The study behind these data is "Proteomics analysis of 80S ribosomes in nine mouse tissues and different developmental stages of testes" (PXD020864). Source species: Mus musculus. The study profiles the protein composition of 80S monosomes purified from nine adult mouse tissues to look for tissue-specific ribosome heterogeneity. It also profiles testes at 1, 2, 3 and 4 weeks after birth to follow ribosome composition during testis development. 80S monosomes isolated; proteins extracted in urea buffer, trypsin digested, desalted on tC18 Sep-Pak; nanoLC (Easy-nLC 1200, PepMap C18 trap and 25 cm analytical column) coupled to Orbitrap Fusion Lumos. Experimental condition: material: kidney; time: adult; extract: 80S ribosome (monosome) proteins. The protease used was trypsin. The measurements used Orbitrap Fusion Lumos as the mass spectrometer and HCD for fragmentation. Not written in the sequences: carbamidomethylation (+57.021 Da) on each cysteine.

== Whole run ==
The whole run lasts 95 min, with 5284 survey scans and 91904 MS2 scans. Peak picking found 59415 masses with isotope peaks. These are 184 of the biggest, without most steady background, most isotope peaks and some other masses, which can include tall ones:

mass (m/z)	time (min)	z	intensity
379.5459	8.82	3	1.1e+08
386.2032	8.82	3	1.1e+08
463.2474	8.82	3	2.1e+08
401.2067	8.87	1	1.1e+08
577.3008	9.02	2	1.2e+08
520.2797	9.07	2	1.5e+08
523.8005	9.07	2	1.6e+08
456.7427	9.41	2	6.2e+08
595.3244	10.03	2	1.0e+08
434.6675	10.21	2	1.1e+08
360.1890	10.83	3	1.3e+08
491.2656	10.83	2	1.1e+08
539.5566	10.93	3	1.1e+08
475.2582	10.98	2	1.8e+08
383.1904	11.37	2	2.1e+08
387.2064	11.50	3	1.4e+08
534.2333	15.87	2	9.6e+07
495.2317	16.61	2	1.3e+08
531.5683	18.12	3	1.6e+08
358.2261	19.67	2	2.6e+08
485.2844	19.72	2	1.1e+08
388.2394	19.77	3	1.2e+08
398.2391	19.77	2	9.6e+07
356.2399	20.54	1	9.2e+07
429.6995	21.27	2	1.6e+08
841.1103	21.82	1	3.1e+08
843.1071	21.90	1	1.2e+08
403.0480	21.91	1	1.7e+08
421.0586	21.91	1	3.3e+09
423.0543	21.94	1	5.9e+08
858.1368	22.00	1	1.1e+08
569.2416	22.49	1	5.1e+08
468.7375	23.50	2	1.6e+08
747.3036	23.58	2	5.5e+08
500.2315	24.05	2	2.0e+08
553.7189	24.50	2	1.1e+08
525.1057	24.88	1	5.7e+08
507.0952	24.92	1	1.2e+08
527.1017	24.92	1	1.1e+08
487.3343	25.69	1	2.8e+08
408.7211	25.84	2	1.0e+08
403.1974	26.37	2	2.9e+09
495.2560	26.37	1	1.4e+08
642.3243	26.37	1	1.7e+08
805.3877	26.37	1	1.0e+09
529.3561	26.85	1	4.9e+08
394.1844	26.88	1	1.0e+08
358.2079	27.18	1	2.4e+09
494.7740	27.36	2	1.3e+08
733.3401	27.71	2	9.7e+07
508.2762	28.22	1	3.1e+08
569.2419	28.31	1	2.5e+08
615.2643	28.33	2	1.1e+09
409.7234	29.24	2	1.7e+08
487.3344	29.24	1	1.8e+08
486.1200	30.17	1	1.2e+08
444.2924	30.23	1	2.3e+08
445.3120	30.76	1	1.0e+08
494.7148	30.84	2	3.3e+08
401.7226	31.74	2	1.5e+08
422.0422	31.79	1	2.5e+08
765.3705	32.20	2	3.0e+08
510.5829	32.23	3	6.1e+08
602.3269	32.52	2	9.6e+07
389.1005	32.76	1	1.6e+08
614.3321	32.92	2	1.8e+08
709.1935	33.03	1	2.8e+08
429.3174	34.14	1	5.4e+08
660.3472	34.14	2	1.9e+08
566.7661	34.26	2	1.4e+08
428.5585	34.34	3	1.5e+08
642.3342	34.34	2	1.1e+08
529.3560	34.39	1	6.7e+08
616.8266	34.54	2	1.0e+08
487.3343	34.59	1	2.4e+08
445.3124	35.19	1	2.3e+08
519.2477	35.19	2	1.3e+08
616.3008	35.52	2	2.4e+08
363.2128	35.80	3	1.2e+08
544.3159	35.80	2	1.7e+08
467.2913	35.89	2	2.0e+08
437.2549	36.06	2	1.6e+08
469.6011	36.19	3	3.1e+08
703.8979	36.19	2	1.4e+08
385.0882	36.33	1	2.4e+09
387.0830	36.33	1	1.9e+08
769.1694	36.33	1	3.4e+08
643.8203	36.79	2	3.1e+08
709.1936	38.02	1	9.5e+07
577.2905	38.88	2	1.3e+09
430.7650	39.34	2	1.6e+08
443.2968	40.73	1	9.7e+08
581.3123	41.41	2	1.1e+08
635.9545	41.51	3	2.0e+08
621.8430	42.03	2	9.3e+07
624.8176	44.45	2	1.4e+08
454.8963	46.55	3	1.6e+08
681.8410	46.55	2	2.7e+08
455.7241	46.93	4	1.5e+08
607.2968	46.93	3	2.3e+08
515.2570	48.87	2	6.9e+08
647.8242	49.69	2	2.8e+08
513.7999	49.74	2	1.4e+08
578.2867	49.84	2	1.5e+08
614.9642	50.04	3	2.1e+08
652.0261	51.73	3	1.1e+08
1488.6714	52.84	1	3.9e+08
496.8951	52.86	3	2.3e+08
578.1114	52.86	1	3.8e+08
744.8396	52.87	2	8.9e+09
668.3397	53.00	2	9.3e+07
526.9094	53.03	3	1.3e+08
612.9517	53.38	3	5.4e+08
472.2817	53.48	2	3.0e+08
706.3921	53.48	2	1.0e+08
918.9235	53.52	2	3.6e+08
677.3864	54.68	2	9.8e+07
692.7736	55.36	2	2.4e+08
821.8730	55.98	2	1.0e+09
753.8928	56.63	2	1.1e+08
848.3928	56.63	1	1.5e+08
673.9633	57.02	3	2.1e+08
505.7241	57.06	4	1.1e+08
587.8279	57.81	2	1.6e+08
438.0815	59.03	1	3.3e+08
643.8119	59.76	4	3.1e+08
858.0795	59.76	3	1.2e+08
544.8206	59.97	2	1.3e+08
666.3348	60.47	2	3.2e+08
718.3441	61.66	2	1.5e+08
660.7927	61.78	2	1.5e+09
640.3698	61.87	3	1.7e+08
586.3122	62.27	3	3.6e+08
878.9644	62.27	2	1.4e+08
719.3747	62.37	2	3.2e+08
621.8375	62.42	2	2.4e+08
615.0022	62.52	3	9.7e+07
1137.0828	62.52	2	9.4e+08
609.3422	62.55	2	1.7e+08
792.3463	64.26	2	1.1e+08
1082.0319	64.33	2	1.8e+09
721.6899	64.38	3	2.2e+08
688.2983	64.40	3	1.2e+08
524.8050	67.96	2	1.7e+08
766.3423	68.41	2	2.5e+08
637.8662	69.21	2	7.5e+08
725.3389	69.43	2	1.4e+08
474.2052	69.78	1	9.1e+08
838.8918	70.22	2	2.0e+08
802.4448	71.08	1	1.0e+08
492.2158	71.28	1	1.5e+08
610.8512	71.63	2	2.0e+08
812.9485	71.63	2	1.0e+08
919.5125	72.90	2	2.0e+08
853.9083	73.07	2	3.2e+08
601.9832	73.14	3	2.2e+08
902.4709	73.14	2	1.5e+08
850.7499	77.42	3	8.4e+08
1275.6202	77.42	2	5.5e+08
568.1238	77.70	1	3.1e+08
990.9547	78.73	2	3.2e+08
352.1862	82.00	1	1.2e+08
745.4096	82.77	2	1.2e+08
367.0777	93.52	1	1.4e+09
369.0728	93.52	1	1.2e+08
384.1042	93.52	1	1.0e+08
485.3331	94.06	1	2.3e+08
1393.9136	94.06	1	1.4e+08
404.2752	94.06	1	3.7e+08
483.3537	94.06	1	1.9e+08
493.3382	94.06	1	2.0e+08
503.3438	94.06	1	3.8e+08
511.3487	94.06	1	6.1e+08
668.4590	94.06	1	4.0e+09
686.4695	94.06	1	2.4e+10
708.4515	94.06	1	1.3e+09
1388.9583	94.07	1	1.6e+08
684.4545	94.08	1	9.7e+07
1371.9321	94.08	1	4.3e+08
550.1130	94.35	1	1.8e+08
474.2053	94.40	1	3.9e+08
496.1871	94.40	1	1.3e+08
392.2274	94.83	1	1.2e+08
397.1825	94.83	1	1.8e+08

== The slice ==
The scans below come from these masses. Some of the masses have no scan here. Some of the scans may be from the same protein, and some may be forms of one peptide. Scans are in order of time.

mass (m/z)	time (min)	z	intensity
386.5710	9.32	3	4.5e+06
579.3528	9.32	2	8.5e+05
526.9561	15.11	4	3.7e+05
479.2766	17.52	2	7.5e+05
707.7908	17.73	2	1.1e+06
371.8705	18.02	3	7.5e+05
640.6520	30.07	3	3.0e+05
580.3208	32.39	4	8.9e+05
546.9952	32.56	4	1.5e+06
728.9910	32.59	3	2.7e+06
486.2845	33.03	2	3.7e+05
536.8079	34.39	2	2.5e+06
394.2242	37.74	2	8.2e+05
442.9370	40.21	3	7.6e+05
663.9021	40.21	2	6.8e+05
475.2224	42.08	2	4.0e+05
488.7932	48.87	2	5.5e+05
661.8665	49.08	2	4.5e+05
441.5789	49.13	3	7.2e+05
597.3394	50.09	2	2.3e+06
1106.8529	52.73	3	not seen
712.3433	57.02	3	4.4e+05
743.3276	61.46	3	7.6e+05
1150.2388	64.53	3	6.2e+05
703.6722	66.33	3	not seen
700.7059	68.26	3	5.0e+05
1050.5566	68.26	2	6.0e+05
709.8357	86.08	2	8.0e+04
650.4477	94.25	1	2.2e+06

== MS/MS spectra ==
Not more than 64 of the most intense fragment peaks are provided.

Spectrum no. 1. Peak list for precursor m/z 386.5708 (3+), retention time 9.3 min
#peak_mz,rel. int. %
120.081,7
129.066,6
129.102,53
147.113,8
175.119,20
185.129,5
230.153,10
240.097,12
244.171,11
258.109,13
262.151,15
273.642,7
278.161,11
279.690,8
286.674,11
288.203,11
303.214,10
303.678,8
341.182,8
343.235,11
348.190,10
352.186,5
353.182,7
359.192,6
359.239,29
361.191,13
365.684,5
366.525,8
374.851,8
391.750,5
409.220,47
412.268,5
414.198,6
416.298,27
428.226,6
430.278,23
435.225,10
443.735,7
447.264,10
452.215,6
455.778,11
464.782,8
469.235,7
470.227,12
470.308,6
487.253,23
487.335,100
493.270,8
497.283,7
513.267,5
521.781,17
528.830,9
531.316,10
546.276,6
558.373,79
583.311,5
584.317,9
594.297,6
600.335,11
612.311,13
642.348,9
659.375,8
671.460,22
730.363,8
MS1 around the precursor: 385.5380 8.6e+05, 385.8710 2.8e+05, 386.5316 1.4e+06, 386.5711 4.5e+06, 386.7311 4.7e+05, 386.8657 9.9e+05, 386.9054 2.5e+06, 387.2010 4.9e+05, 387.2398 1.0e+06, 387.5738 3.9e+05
Peptide: TKEQLAALRK
ID confidence: secure, 99%
Other possibilities: -
Protein: ATPase inhibitor, mitochondrial (Atp5if1, O35143)
Marked peaks: 129.10 is y1-18, 147.11 is y1, 185.13 is internal LA, 230.15 is b2, 240.10 is internal EQ-18, 244.17 is y4^2, 258.11 is internal EQ, 279.69 is y5^2, 303.21 is y2, 341.18 is b3-18, 359.19 is b3, 391.75 is y7-17^2, 412.27 is internal AALR, 416.30 is y3, 455.78 is y8-18^2, 464.78 is y8^2, 470.23 is b4-17, 470.31 is y4-17, 487.25 is b4, 487.34 is y4, 528.83 is y9^2, 558.37 is y5, 583.31 is b5-17, 600.34 is b5, 671.46 is y6

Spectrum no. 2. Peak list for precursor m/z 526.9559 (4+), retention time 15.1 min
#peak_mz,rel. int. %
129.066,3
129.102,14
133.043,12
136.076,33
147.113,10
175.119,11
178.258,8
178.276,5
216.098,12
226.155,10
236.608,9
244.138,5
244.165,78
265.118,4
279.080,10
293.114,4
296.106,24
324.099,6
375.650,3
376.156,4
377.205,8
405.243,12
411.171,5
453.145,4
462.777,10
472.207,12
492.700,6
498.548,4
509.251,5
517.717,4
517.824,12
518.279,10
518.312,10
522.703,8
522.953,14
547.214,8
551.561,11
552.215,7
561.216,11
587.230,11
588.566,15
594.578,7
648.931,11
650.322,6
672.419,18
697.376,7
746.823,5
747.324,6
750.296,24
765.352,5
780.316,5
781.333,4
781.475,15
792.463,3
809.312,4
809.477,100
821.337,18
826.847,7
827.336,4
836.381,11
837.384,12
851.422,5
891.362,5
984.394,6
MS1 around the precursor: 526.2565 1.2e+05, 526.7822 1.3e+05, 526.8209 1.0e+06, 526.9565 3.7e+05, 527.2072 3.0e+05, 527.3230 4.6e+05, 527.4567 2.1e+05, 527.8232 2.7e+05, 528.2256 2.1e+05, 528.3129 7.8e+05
Peptide: CYECGEKGHYAYDCHR
ID confidence: secure, 99%
Other possibilities: -
Protein: Serine/arginine-rich splicing factor 7 (Srsf7, Q8BL97)
Marked peaks: 133.04 is a1, 136.08 is Y immonium, 175.12 is y1, 236.61 is y3^2, 296.11 is a2, 324.10 is b2, 375.65 is y5^2, 411.17 is y6^2, 453.15 is b3, 472.21 is y3, 492.70 is y7^2, 522.70 is precursor-17^4, 522.95 is precursor-17^4 13C, 551.56 is y13^3, 552.22 is b9-18^2, 561.22 is b9^2, 587.23 is y4, 594.58 is y14^3, 648.93 is y15^3, 746.82 is y12^2, 747.32 is y12^2 13C, 750.30 is y5, 821.34 is y6, 826.85 is y13^2, 891.36 is y14^2, 984.39 is y7

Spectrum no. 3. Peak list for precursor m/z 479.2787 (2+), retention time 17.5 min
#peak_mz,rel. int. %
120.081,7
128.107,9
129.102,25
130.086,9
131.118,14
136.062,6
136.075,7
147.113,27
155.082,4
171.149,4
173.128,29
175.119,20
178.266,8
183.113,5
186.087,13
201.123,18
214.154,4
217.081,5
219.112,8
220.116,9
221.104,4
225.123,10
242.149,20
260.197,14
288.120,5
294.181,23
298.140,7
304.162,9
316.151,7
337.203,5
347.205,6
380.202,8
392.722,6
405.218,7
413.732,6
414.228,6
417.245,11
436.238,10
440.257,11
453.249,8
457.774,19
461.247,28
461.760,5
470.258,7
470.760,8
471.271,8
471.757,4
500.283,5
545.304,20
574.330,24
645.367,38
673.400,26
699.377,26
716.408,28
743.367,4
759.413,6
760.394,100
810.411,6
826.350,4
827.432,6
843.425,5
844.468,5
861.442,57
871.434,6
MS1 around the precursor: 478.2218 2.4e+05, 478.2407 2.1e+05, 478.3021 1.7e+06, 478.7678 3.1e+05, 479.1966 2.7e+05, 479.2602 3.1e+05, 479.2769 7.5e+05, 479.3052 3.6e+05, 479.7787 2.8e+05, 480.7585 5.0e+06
Peptide: LQK(carb)QIER
ID confidence: probable, 90%
Other possibilities: -
Protein: ATPase inhibitor, mitochondrial (Atp5if1, O35143) (or a close relative)
Marked peaks: 175.12 is y1, 214.15 is a2, 225.12 is b2-17, 242.15 is b2, 304.16 is y2, 413.73 is y6-18^2, 414.23 is y6-17^2, 417.25 is y3, 470.76 is precursor-17^2, 545.30 is y4, 699.38 is y5-17, 716.41 is y5, 827.43 is y6-17, 844.47 is y6

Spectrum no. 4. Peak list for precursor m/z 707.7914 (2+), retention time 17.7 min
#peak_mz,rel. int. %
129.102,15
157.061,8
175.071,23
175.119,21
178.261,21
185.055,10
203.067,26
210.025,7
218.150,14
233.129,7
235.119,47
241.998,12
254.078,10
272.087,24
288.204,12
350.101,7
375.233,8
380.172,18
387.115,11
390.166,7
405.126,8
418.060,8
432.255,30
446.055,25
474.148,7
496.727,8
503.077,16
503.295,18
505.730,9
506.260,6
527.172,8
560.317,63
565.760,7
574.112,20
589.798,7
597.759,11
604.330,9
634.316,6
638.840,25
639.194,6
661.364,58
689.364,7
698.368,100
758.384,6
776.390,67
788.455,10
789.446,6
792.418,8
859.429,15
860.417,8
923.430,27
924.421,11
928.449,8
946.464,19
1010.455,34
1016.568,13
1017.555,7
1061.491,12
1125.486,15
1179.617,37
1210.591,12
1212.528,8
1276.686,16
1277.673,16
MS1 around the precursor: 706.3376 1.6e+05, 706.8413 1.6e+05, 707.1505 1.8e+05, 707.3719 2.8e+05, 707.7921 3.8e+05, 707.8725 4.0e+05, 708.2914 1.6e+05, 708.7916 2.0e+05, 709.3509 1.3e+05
Peptide: DSSDSM(ox)DTGAGSIR
ID confidence: secure, 99%
Other possibilities: -
Protein: ATPase inhibitor, mitochondrial (Atp5if1, O35143)
Marked peaks: 175.07 is a2, 175.12 is y1, 185.06 is b2-18, 203.07 is b2, 272.09 is b3-18, 288.20 is y2, 350.10 is internal DSM(ox), 375.23 is y3, 387.12 is b4-18, 405.13 is b4, 432.26 is y4, 474.15 is b5-18, 496.73 is y10-18^2, 503.30 is y5, 505.73 is y10^2, 560.32 is y6, 597.76 is y12-18^2, 639.19 is b6, 661.36 is y7, 758.38 is y8-18, 776.39 is y8, 859.43 is y9-64, 923.43 is y9, 946.46 is y10-64, 1010.46 is y10, 1061.49 is y11-64, 1125.49 is y11, 1212.53 is y12

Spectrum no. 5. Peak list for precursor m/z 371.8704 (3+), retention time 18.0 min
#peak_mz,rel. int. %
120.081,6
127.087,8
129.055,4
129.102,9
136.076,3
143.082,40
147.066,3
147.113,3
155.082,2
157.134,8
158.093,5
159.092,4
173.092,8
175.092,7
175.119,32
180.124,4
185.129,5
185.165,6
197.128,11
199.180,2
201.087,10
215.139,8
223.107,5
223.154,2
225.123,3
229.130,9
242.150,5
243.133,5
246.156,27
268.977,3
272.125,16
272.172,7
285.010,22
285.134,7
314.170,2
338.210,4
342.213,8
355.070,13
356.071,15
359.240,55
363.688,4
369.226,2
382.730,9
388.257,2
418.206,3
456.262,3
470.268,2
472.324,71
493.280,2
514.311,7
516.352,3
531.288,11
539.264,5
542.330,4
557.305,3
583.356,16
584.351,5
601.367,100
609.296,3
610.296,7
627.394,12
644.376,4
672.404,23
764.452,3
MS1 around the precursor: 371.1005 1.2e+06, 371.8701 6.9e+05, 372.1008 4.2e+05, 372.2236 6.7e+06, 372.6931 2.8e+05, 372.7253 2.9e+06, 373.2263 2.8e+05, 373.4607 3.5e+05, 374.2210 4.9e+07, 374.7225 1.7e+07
Peptide: AMFHINKPR
ID confidence: probable, 90%
Other possibilities: -
Protein: Fetuin-B (Fetub, Q9QXC1)
Marked peaks: 120.08 is F immonium, 158.09 is y1-17, 175.09 is a2, 175.12 is y1, 272.17 is y2, 382.73 is y6^2, 456.26 is y7^2, 514.31 is y4, 557.31 is precursor^2, 627.39 is y5, 764.45 is y6

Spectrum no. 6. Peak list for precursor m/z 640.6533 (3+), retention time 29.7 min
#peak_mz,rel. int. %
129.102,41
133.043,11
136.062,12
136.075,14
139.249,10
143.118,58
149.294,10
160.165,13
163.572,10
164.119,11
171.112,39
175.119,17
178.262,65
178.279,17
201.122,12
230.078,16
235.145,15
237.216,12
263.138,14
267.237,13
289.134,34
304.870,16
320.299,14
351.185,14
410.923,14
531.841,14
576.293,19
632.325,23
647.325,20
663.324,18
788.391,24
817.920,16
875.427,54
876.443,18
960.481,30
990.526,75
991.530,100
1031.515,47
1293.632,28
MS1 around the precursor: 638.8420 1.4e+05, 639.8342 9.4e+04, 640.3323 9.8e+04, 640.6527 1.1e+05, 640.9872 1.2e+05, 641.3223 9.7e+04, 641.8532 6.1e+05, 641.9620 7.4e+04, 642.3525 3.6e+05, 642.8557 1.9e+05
Peptide: AVDNQVYVATASPARDDK
ID confidence: probable, 90%
Other possibilities: -
Protein: Omega-amidase NIT2 (Nit2, Q9JHW2)
Marked peaks: 129.10 is y1-18, 136.08 is Y immonium, 143.12 is a2, 171.11 is b2, 351.19 is y6^2, 647.33 is y12^2, 788.39 is y7, 817.92 is y15^2, 875.43 is y16^2, 960.48 is b9, 1031.52 is y10, 1293.63 is y12

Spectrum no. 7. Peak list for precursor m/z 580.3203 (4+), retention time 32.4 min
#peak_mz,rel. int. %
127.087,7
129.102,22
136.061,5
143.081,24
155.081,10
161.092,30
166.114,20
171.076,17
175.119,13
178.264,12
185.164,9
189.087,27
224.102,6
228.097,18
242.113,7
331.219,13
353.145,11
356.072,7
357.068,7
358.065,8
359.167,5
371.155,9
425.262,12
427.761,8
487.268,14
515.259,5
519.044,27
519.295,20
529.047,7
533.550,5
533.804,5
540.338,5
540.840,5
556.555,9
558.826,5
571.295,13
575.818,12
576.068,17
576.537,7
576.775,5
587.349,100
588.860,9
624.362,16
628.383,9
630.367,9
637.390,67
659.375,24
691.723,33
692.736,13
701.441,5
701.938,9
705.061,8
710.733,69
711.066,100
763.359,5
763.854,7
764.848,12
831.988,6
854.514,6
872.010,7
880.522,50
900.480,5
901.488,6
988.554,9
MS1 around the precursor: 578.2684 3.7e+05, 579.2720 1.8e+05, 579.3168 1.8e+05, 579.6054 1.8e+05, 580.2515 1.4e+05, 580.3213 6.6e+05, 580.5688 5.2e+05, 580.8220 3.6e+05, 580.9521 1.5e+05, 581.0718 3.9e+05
Peptide: STGPSEPGGFKPPPKPVIVDRR
ID confidence: secure, 99%
Other possibilities: -
Protein: Large ribosomal subunit protein bL19m (Mrpl19, Q9D338)
Marked peaks: 127.09 is internal GP-28, 155.08 is internal GP, 161.09 is a2, 166.11 is y2^2, 171.08 is b2-18, 175.12 is y1, 189.09 is b2, 224.10 is internal GPS-18, 228.10 is b3-18, 242.11 is internal GPS, 331.22 is y2, 371.16 is internal GPSE, 425.26 is y11^3, 427.76 is y7^2, 487.27 is internal PGGFK, 519.04 is y19^4, 519.30 is y19^4 13C, 540.34 is y9^2, 540.84 is y9^2 13C, 575.82 is precursor-18^4, 576.07 is precursor-17^4, 587.35 is y16^3, 588.86 is y10^2, 628.38 is y11-18^2, 630.37 is y17^3, 637.39 is y11^2, 659.38 is y18^3, 691.72 is y19^3, 701.44 is y12^2, 701.94 is y12^2 13C, 710.73 is y20^3, 711.07 is y20^3 13C, 831.99 is y15^2, 854.51 is y7, 872.01 is y16-17^2, 880.52 is y16^2, 988.55 is y18^2

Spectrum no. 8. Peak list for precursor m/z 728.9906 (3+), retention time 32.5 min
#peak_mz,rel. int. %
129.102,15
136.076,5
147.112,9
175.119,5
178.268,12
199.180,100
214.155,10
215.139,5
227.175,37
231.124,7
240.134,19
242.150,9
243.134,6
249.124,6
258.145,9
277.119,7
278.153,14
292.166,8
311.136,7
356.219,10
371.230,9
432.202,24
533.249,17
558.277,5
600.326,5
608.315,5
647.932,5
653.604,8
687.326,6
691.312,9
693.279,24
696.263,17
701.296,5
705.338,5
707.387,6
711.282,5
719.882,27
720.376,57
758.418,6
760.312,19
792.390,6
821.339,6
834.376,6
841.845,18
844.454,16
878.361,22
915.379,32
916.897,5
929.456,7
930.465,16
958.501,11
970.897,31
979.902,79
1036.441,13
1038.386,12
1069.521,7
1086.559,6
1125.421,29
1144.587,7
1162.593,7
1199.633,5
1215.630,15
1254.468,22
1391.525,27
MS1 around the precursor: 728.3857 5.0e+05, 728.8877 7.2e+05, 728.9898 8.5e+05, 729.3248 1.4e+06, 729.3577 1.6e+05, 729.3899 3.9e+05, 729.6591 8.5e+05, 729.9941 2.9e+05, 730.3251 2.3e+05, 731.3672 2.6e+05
Peptide: LIEFYKHESCGQCTPCR
ID confidence: secure, 99%
Other possibilities: -
Protein: NADH dehydrogenase [ubiquinone] flavoprotein 1, mitochondrial (Ndufv1, Q91YT0)
Marked peaks: 136.08 is Y immonium, 175.12 is y1, 199.18 is a2, 215.14 is internal IE-28, 227.18 is b2, 243.13 is internal IE, 249.12 is internal EF-28, 277.12 is internal EF, 292.17 is internal YK, 311.14 is internal FY, 356.22 is b3, 432.20 is y3, 533.25 is y4, 653.60 is y15^3, 693.28 is y5, 696.26 is y11^2, 760.31 is y12^2, 821.34 is y6, 841.85 is y13^2, 878.36 is y7, 915.38 is y14^2, 970.90 is y15-18^2, 979.90 is y15^2, 1036.44 is y16^2, 1038.39 is y8, 1125.42 is y9, 1254.47 is y10, 1391.53 is y11

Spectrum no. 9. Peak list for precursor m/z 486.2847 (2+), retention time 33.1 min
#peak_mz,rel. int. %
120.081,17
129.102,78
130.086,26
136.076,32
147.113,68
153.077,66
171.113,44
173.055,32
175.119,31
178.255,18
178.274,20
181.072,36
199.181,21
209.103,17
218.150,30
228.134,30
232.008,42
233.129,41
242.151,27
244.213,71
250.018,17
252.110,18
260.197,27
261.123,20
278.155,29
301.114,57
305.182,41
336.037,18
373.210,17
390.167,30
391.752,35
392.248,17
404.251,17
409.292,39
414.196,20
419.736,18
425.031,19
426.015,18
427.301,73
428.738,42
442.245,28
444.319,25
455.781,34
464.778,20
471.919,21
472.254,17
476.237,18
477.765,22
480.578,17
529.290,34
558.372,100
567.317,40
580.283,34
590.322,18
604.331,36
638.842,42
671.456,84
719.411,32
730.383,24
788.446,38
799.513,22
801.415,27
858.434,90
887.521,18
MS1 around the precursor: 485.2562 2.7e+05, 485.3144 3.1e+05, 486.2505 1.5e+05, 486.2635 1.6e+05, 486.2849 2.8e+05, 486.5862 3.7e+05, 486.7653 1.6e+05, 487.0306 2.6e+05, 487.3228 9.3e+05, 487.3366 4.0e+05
Against scan 1, the neutral mass is about 186.14 Da lighter. The peaks in common include scan 1's y1, y5 and y6. Shifted by that mass: scan 1's b3 to 173.06 (b1 here), b4 to 301.11 (b2 here), b5 to 414.20 (b3 here).
Peptide: (carb)-EQLAALRK
ID confidence: probable, 90%
Other possibilities: -
Protein: ATPase inhibitor, mitochondrial (Atp5if1, O35143)
Marked peaks: 129.10 is y1-18, 130.09 is y1-17, 147.11 is y1, 173.06 is b1, 301.11 is b2, 391.75 is y7-17^2, 414.20 is b3, 558.37 is y5, 671.46 is y6, 799.51 is y7

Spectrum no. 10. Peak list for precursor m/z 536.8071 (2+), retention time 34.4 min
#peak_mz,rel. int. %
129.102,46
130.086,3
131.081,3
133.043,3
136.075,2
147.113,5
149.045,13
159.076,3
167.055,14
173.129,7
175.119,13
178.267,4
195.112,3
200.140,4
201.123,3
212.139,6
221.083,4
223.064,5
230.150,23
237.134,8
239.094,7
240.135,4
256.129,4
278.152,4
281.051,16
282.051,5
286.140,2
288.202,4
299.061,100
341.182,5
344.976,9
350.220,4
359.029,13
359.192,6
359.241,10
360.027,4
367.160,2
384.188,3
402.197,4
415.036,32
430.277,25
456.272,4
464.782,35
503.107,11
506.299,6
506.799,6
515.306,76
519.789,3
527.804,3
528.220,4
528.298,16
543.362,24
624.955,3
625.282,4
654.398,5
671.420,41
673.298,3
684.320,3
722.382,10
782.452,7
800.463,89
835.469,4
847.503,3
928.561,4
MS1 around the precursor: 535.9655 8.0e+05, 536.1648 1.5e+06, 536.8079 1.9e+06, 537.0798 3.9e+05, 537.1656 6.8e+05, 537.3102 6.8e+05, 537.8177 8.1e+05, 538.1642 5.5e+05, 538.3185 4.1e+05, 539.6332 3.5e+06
Peptide: (carb)-TKEQLAALR
ID confidence: probable, 85%
Other possibilities: -
Protein: ATPase inhibitor, mitochondrial (Atp5if1, O35143)
Marked peaks: 175.12 is y1, 256.13 is b2-17, 288.20 is y2, 359.24 is y3, 384.19 is b3-18, 402.20 is b3, 430.28 is y4, 456.27 is y8-17^2, 464.78 is y8^2, 527.80 is precursor-18^2, 528.30 is precursor-17^2, 543.36 is y5, 654.40 is y6-17, 671.42 is y6, 782.45 is y7-18, 800.46 is y7, 928.56 is y8

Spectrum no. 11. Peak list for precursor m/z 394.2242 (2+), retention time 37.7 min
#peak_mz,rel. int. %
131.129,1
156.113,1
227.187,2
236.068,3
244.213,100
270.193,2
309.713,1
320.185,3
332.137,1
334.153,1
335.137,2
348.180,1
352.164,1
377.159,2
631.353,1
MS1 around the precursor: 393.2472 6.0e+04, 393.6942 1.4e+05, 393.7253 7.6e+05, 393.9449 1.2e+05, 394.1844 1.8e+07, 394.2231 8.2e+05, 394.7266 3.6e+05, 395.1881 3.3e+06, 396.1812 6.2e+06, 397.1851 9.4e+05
Peptide: (carb)-LTQGIGR
ID confidence: uncertain, 40%
Other possibilities: -
Protein: E3 ubiquitin-protein ligase HUWE1 (Huwe1, Q7TMY8), if the peptide is right
Marked peaks: 631.35 is y6

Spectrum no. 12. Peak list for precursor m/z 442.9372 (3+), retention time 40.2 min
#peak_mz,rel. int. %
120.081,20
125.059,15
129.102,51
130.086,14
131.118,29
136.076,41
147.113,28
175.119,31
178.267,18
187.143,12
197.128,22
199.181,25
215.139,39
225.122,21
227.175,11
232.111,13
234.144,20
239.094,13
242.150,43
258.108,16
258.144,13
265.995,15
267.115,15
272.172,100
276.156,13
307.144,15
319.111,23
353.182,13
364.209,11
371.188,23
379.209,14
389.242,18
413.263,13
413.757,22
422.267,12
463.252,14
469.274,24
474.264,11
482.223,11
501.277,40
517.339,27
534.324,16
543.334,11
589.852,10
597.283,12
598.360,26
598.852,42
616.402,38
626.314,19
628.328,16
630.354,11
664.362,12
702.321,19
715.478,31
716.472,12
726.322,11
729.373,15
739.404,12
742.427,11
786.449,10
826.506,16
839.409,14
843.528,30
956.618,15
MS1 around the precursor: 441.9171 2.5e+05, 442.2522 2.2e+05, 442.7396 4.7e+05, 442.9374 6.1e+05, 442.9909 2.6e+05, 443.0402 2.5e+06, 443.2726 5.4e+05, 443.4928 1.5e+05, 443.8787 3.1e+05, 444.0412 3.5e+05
Peptide: IQEIQVVKLEK
ID confidence: secure, 99%
Other possibilities: -
Protein: Large ribosomal subunit protein bL19m (Mrpl19, Q9D338)
Marked peaks: 129.10 is y1-18, 130.09 is y1-17, 147.11 is y1, 225.12 is b2-17, 242.15 is b2, 258.14 is y2-18, 276.16 is y2, 353.18 is b3-18, 371.19 is b3, 389.24 is y3, 413.26 is y7-18^2, 413.76 is y7-17^2, 422.27 is y7^2, 517.34 is y4, 534.32 is y9-18^2, 543.33 is y9^2, 598.36 is y10-18^2, 598.85 is y10-17^2, 616.40 is y5, 715.48 is y6, 826.51 is y7-17, 843.53 is y7, 956.62 is y8

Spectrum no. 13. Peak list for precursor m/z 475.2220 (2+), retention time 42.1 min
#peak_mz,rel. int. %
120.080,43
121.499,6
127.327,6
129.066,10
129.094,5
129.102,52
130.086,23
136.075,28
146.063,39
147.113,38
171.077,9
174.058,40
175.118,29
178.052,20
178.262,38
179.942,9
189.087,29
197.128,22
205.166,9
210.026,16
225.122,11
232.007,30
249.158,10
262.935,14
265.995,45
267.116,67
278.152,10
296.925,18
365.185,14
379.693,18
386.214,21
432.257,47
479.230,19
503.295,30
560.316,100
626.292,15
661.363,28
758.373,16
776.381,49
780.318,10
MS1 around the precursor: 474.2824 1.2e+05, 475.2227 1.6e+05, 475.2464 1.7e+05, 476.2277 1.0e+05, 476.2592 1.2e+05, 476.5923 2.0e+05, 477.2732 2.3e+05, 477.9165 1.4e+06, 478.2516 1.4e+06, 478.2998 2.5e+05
Relative to scan 4, this peptide measures about 465.14 Da lighter. Recurring here: that scan's y1, y4, y5, y6 and y7. Moved by the same mass: scan 4's b6 to 174.06 (b1 here).
Peptide: (ac)-MDTGAGSIR
ID confidence: secure, 99%
Other possibilities: -
Protein: ATPase inhibitor, mitochondrial (Atp5if1, O35143)
Marked peaks: 146.06 is a1, 174.06 is b1, 175.12 is y1, 379.69 is y8-18^2, 432.26 is y4, 503.30 is y5, 560.32 is y6, 661.36 is y7, 758.37 is y8-18

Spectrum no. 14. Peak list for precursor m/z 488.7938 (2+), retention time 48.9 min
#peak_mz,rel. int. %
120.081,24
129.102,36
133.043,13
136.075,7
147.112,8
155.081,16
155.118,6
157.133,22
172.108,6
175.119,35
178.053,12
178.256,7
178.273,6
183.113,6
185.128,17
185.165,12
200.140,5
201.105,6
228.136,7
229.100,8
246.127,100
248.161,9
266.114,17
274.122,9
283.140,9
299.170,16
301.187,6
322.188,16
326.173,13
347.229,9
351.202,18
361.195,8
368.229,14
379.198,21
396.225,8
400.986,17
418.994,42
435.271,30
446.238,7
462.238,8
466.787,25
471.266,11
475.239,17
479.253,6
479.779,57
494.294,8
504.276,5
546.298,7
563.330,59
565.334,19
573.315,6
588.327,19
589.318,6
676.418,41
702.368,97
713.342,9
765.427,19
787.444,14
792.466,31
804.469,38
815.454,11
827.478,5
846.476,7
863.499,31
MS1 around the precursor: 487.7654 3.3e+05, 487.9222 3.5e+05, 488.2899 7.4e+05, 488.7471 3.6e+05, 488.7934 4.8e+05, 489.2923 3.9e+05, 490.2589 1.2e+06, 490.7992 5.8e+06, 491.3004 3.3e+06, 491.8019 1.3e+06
Peptide: IANLAFVTK
ID confidence: secure, 99%
Other possibilities: -
Protein: Putative helicase MOV-10 (Mov10, P23249)
Marked peaks: 120.08 is F immonium, 129.10 is y1-18, 147.11 is y1, 157.13 is a2, 185.13 is b2, 248.16 is y2, 299.17 is b3, 347.23 is y3, 494.29 is y4, 565.33 is y5, 792.47 is y7, 846.48 is y8-17, 863.50 is y8

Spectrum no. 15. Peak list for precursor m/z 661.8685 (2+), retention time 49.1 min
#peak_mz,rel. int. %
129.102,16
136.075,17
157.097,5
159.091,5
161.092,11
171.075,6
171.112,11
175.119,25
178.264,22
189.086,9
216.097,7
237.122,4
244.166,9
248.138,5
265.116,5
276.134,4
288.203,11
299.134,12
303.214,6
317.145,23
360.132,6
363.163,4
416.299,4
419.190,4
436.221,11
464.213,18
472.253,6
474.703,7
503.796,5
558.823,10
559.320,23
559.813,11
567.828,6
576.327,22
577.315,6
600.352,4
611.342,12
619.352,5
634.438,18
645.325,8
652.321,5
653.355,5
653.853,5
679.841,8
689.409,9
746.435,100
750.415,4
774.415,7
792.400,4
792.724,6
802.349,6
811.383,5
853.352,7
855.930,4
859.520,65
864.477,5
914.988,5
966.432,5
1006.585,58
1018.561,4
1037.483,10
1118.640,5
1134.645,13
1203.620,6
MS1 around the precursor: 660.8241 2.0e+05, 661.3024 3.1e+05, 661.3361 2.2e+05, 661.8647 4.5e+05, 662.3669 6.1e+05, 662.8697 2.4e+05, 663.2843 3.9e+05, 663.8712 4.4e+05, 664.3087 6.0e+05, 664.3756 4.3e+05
Peptide: TSQFLGICIKR
ID confidence: secure, 99%
Other possibilities: -
Protein: Large ribosomal subunit protein bL19m (Mrpl19, Q9D338)
Marked peaks: 161.09 is a2, 171.08 is b2-18, 171.11 is internal LG, 175.12 is y1, 189.09 is b2, 216.10 is internal SQ, 248.14 is internal QF-28, 276.13 is internal QF, 299.13 is b3-18, 303.21 is y2, 317.15 is b3, 363.16 is internal SQF, 416.30 is y3, 436.22 is a4, 464.21 is b4, 503.80 is y8^2, 567.83 is y9^2, 576.33 is y4, 611.34 is y10^2, 653.36 is precursor-17^2, 653.85 is precursor-17^2 13C, 689.41 is y5, 746.44 is y6, 859.52 is y7, 1006.59 is y8, 1134.65 is y9

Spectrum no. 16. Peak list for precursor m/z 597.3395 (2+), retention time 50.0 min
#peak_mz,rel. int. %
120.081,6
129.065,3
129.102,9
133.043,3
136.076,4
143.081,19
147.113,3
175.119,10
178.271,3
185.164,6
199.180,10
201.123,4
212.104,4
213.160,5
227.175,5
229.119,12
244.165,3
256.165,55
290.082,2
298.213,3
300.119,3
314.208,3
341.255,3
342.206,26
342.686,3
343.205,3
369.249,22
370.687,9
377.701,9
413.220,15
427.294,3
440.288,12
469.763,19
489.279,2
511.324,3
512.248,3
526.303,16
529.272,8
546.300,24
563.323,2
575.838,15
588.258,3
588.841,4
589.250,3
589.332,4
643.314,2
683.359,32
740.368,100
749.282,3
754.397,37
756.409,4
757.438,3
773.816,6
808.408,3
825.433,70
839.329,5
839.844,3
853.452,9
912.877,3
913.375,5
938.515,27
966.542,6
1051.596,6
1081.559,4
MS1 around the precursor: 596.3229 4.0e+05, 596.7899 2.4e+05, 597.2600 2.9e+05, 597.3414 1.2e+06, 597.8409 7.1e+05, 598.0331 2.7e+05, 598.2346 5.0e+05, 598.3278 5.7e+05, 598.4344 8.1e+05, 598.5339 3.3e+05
Peptide: (carb)-VLIAAHGNSLR
ID confidence: probable, 90%
Other possibilities: -
Protein: Phosphoglycerate mutase 1 (Pgam1, Q9DBJ1) (or a close relative)
Marked peaks: 143.08 is b1, 175.12 is y1, 199.18 is internal LI-28, 201.12 is internal SL, 227.18 is internal LI, 256.17 is b2, 298.21 is internal LIA, 341.26 is a3, 369.25 is b3, 377.70 is y7^2, 413.22 is y8^2, 440.29 is b4, 469.76 is y9^2, 489.28 is y4, 511.32 is b5, 526.30 is y10^2, 529.27 is y5-17, 546.30 is y5, 683.36 is y6, 754.40 is y7, 808.41 is y8-17, 825.43 is y8, 938.52 is y9, 1051.60 is y10

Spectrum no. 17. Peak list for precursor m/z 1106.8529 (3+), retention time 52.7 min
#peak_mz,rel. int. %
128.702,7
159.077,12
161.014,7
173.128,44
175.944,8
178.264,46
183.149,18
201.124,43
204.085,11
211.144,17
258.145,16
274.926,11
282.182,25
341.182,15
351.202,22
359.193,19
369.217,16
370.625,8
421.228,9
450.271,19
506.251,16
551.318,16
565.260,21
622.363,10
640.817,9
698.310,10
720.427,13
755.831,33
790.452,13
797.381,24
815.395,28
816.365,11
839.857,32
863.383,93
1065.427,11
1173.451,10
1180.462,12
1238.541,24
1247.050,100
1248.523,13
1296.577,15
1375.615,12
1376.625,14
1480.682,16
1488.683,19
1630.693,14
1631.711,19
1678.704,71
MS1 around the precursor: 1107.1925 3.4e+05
Peptide: TVGTPIASVPGSTNTGTVPGSEKDSDPMETEEK
ID confidence: probable, 90%
Other possibilities: -
Protein: 26S proteasome non-ATPase regulatory subunit 1 (Psmd1, Q3TXS7)
Marked peaks: 159.08 is internal GT, 173.13 is a2, 183.15 is internal PI-28, 201.12 is b2, 211.14 is internal PI, 258.15 is b3, 282.18 is internal PIA, 341.18 is b4-18, 359.19 is b4, 506.25 is y4, 551.32 is b6-18, 622.36 is b7-18, 839.86 is y15^2, 863.38 is y7, 1065.43 is y9, 1180.46 is y10, 1238.54 is y24-17^2, 1247.05 is y24^2, 1296.58 is y25^2, 1375.62 is y27^2, 1480.68 is y29^2, 1678.70 is y15

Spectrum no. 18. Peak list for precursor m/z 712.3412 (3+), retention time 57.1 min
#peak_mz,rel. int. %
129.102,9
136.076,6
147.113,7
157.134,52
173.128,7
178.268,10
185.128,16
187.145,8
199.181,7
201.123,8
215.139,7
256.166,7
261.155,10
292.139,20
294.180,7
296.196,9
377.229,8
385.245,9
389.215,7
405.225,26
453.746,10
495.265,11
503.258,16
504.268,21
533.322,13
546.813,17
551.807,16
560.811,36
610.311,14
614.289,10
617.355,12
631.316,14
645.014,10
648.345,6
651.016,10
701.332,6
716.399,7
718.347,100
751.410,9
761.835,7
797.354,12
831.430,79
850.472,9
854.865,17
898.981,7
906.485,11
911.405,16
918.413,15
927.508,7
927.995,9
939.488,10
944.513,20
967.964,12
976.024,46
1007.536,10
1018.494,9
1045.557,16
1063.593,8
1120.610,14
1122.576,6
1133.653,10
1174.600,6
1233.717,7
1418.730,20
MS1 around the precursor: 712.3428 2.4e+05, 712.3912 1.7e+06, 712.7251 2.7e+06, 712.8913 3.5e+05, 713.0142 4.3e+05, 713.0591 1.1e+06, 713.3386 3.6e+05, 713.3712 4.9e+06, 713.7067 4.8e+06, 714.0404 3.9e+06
Peptide: VTLLDASEYECEVEKHGR
ID confidence: probable, 90%
Other possibilities: -
Protein: Band 4.1-like protein 1 (Epb41l1, Q9Z2H5)
Marked peaks: 136.08 is Y immonium, 173.13 is a2, 201.12 is b2, 296.20 is b3-18, 761.84 is y12^2, 797.35 is y13^2, 854.87 is y14^2, 911.41 is y15^2, 967.96 is y16^2
Probably co-isolated: ALPGHLKPFETLLSQNQGGK [z=3] - 147.11 is y1, 185.13 is b2, 261.16 is y3, 389.22 is y4, 503.26 is y5, 631.32 is y6, 718.35 is y7, 831.43 is y8, 944.51 is y9, 1174.60 is y11, 1418.73 is y13

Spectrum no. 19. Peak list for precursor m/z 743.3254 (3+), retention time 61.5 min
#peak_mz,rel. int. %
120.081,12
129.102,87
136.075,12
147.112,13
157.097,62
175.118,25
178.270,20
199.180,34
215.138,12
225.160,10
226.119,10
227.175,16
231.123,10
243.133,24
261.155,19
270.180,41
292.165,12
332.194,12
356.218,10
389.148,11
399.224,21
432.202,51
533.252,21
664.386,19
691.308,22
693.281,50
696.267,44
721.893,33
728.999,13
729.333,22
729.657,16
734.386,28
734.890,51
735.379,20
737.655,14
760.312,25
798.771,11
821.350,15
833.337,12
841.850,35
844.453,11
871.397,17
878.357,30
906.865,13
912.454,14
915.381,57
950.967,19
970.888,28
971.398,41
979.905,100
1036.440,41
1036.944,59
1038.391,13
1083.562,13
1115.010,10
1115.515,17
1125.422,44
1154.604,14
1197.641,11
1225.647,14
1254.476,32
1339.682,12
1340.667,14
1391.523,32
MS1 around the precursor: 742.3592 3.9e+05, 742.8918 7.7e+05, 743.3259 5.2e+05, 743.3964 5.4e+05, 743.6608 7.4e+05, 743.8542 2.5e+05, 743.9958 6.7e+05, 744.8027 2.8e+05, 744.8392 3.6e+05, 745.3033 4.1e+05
Relative to scan 8, the neutral mass is about 43.00 Da heavier. Shared peaks include that scan's y10, y11, y11^2, y12^2, y13^2, y14^2, y15^2 and y16^2. Moved by the same mass: scan 8's b2 to 270.18, b3 to 399.22.
Peptide: (carb)-LIEFYKHESCGQCTPCR
ID confidence: probable, 85%
Other possibilities: -
Protein: NADH dehydrogenase [ubiquinone] flavoprotein 1, mitochondrial (Ndufv1, Q91YT0)
Marked peaks: 120.08 is F immonium, 129.10 is a1, 136.08 is Y immonium, 157.10 is b1, 175.12 is y1, 215.14 is internal IE-28, 243.13 is internal IE, 270.18 is b2, 292.17 is internal YK, 399.22 is b3, 432.20 is y3, 533.25 is y4, 693.28 is y5, 696.27 is y11^2, 737.66 is precursor-17^3, 760.31 is y12^2, 821.35 is y6, 833.34 is y13-17^2, 841.85 is y13^2, 878.36 is y7, 906.87 is y14-17^2, 915.38 is y14^2, 970.89 is y15-18^2, 971.40 is y15-17^2, 979.91 is y15^2, 1036.44 is y16^2, 1036.94 is y16^2 13C, 1038.39 is y8, 1125.42 is y9, 1254.48 is y10, 1391.52 is y11

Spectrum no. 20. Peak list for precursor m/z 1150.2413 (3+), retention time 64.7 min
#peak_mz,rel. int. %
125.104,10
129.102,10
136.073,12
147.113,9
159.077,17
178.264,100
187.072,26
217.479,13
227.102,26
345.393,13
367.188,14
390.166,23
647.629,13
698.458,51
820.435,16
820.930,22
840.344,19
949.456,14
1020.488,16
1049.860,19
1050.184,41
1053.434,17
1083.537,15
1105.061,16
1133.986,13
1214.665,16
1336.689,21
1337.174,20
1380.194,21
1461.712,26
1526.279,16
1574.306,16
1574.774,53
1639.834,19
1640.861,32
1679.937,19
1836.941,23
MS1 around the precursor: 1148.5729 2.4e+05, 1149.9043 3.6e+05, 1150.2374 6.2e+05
Peptide: DALPEYSTFDVN(deam)MKPVPQEACQEVPVNKLK picked at isotope +1
ID confidence: uncertain, 45%
Other possibilities: DALPEYSTFDVNMKPVPQ(deam)EACQEVPVNKLK picked at isotope +1 - uncertain, 40%
Protein: Large ribosomal subunit protein bL19m (Mrpl19, Q9D338)
Marked peaks for the leading candidate: 129.10 is y1-18, 136.07 is Y immonium, 147.11 is y1, 159.08 is a2, 187.07 is b2, 390.17 is internal PEY, 698.46 is y6, 820.44 is y14^2, 820.93 is y14^2 13C, 1050.18 is y27^3, 1214.67 is y10, 1336.69 is y23^2, 1380.19 is y24^2, 1461.71 is y25^2, 1574.77 is y27^2, 1639.83 is y14

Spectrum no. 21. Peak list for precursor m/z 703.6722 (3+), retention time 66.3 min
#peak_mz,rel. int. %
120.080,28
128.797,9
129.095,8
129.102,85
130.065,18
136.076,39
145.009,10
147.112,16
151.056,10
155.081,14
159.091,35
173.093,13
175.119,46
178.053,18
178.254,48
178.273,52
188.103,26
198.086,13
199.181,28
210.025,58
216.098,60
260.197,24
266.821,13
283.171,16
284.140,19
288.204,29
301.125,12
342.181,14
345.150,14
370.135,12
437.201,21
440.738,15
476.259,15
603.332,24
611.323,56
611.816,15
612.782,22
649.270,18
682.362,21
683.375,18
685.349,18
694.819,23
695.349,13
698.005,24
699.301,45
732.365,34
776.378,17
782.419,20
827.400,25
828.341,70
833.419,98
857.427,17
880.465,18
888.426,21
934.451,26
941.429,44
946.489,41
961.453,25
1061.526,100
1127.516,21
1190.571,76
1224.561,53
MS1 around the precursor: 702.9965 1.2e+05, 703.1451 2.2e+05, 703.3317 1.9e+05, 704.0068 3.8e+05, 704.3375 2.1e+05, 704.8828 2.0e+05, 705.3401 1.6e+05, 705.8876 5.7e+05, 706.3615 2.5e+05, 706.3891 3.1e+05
Peptide: EAQKWNKPWIEFDMMR
ID confidence: probable, 90%
Other possibilities: -
Protein: Large ribosomal subunit protein bL19m (Mrpl19, Q9D338)
Marked peaks: 120.08 is F immonium, 159.09 is W immonium, 173.09 is a2, 175.12 is y1, 437.20 is y3, 612.78 is y9^2, 698.01 is precursor-17^3, 699.30 is y5, 828.34 is y6, 941.43 is y7, 1127.52 is y8, 1224.56 is y9

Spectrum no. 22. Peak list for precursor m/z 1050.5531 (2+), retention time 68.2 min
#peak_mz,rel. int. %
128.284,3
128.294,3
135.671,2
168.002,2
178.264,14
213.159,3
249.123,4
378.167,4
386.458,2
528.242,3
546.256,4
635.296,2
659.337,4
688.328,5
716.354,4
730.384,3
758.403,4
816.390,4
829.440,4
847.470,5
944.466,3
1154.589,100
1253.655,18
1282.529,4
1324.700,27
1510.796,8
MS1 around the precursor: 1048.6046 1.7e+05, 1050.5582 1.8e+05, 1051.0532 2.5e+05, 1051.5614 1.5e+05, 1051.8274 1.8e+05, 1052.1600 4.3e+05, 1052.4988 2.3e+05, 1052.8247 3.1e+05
Peptide: LVTFESVAVPLQQGAEQQR
ID confidence: probable, 90%
Other possibilities: -
Protein: Protein transport protein Sec31A (Sec31a, Q3UPL0)
Marked peaks: 213.16 is b2, 249.12 is internal TF, 378.17 is internal TFE, 659.34 is b6-18, 688.33 is y6, 758.40 is b7-18, 816.39 is y7, 829.44 is b8-18, 847.47 is b8, 944.47 is y8, 1154.59 is y10, 1253.66 is y11, 1324.70 is y12, 1510.80 is y14

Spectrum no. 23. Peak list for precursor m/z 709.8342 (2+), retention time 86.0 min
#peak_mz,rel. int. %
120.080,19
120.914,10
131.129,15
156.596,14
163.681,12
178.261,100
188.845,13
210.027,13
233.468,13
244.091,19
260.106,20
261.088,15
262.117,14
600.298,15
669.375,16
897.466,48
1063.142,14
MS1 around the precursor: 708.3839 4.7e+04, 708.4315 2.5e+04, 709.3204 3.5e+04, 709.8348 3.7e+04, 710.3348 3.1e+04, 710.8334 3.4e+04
Peptide: EMFNPMYALFR
ID confidence: favoured, 80%
Other possibilities: -
Protein: E3 ubiquitin-protein ligase HUWE1 (Huwe1, Q7TMY8), if the peptide is right
Marked peaks: 120.08 is F immonium, 261.09 is b2, 669.38 is y5, 897.47 is y7

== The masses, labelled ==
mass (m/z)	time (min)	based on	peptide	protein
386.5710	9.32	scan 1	TKEQLAALRK	Atp5if1
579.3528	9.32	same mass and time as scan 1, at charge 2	TKEQLAALRK	Atp5if1
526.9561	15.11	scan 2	CYECGEKGHYAYDCHR	Srsf7
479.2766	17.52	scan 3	LQK(carb)QIER	Atp5if1 (or a close relative)
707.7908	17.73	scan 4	DSSDSM(ox)DTGAGSIR	Atp5if1
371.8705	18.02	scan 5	AMFHINKPR	Fetub
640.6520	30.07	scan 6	AVDNQVYVATASPARDDK	Nit2
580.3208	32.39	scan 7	STGPSEPGGFKPPPKPVIVDRR	Mrpl19
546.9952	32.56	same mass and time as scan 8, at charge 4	LIEFYKHESCGQCTPCR	Ndufv1
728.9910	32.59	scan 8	LIEFYKHESCGQCTPCR	Ndufv1
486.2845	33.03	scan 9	(carb)-EQLAALRK	Atp5if1
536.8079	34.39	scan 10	(carb)-TKEQLAALR	Atp5if1
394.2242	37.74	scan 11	(carb)-LTQGIGR (only a guess)	Huwe1, if the peptide is right
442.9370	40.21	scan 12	IQEIQVVKLEK	Mrpl19
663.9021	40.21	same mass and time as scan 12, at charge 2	IQEIQVVKLEK	Mrpl19
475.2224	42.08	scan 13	(ac)-MDTGAGSIR	Atp5if1
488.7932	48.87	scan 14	IANLAFVTK	Mov10
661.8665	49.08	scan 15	TSQFLGICIKR	Mrpl19
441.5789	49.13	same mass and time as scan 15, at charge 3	TSQFLGICIKR	Mrpl19
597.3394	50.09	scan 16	(carb)-VLIAAHGNSLR	Pgam1 (or a close relative)
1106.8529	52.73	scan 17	TVGTPIASVPGSTNTGTVPGSEKDSDPMETEEK	Psmd1
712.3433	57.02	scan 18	VTLLDASEYECEVEKHGR	Epb41l1
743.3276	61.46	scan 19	(carb)-LIEFYKHESCGQCTPCR	Ndufv1
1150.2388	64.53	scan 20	DALPEYSTFDVN(deam)MKPVPQEACQEVPVNKLK picked at isotope +1 (uncertain)	Mrpl19
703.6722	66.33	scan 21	EAQKWNKPWIEFDMMR	Mrpl19
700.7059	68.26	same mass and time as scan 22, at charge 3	LVTFESVAVPLQQGAEQQR	Sec31a
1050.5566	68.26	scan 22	LVTFESVAVPLQQGAEQQR	Sec31a
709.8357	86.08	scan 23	EMFNPMYALFR (uncertain)	Huwe1, if the peptide is right
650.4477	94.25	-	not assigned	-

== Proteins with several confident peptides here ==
- Scans 1, 3, 4, 9, 10 and 13: 6 peptides of ATPase inhibitor, mitochondrial (Atp5if1, O35143). These scans cover residues 28-41, 63-72 and 88-94 of its 106 residues. 1 of the peptides could also come from a close relative.
- Scans 7, 12, 15, 20 and 21: 5 peptides of Large ribosomal subunit protein bL19m (Mrpl19, Q9D338). These scans cover residues 45-66, 130-140, 171-181, 192-221 and 256-271 of its 292 residues.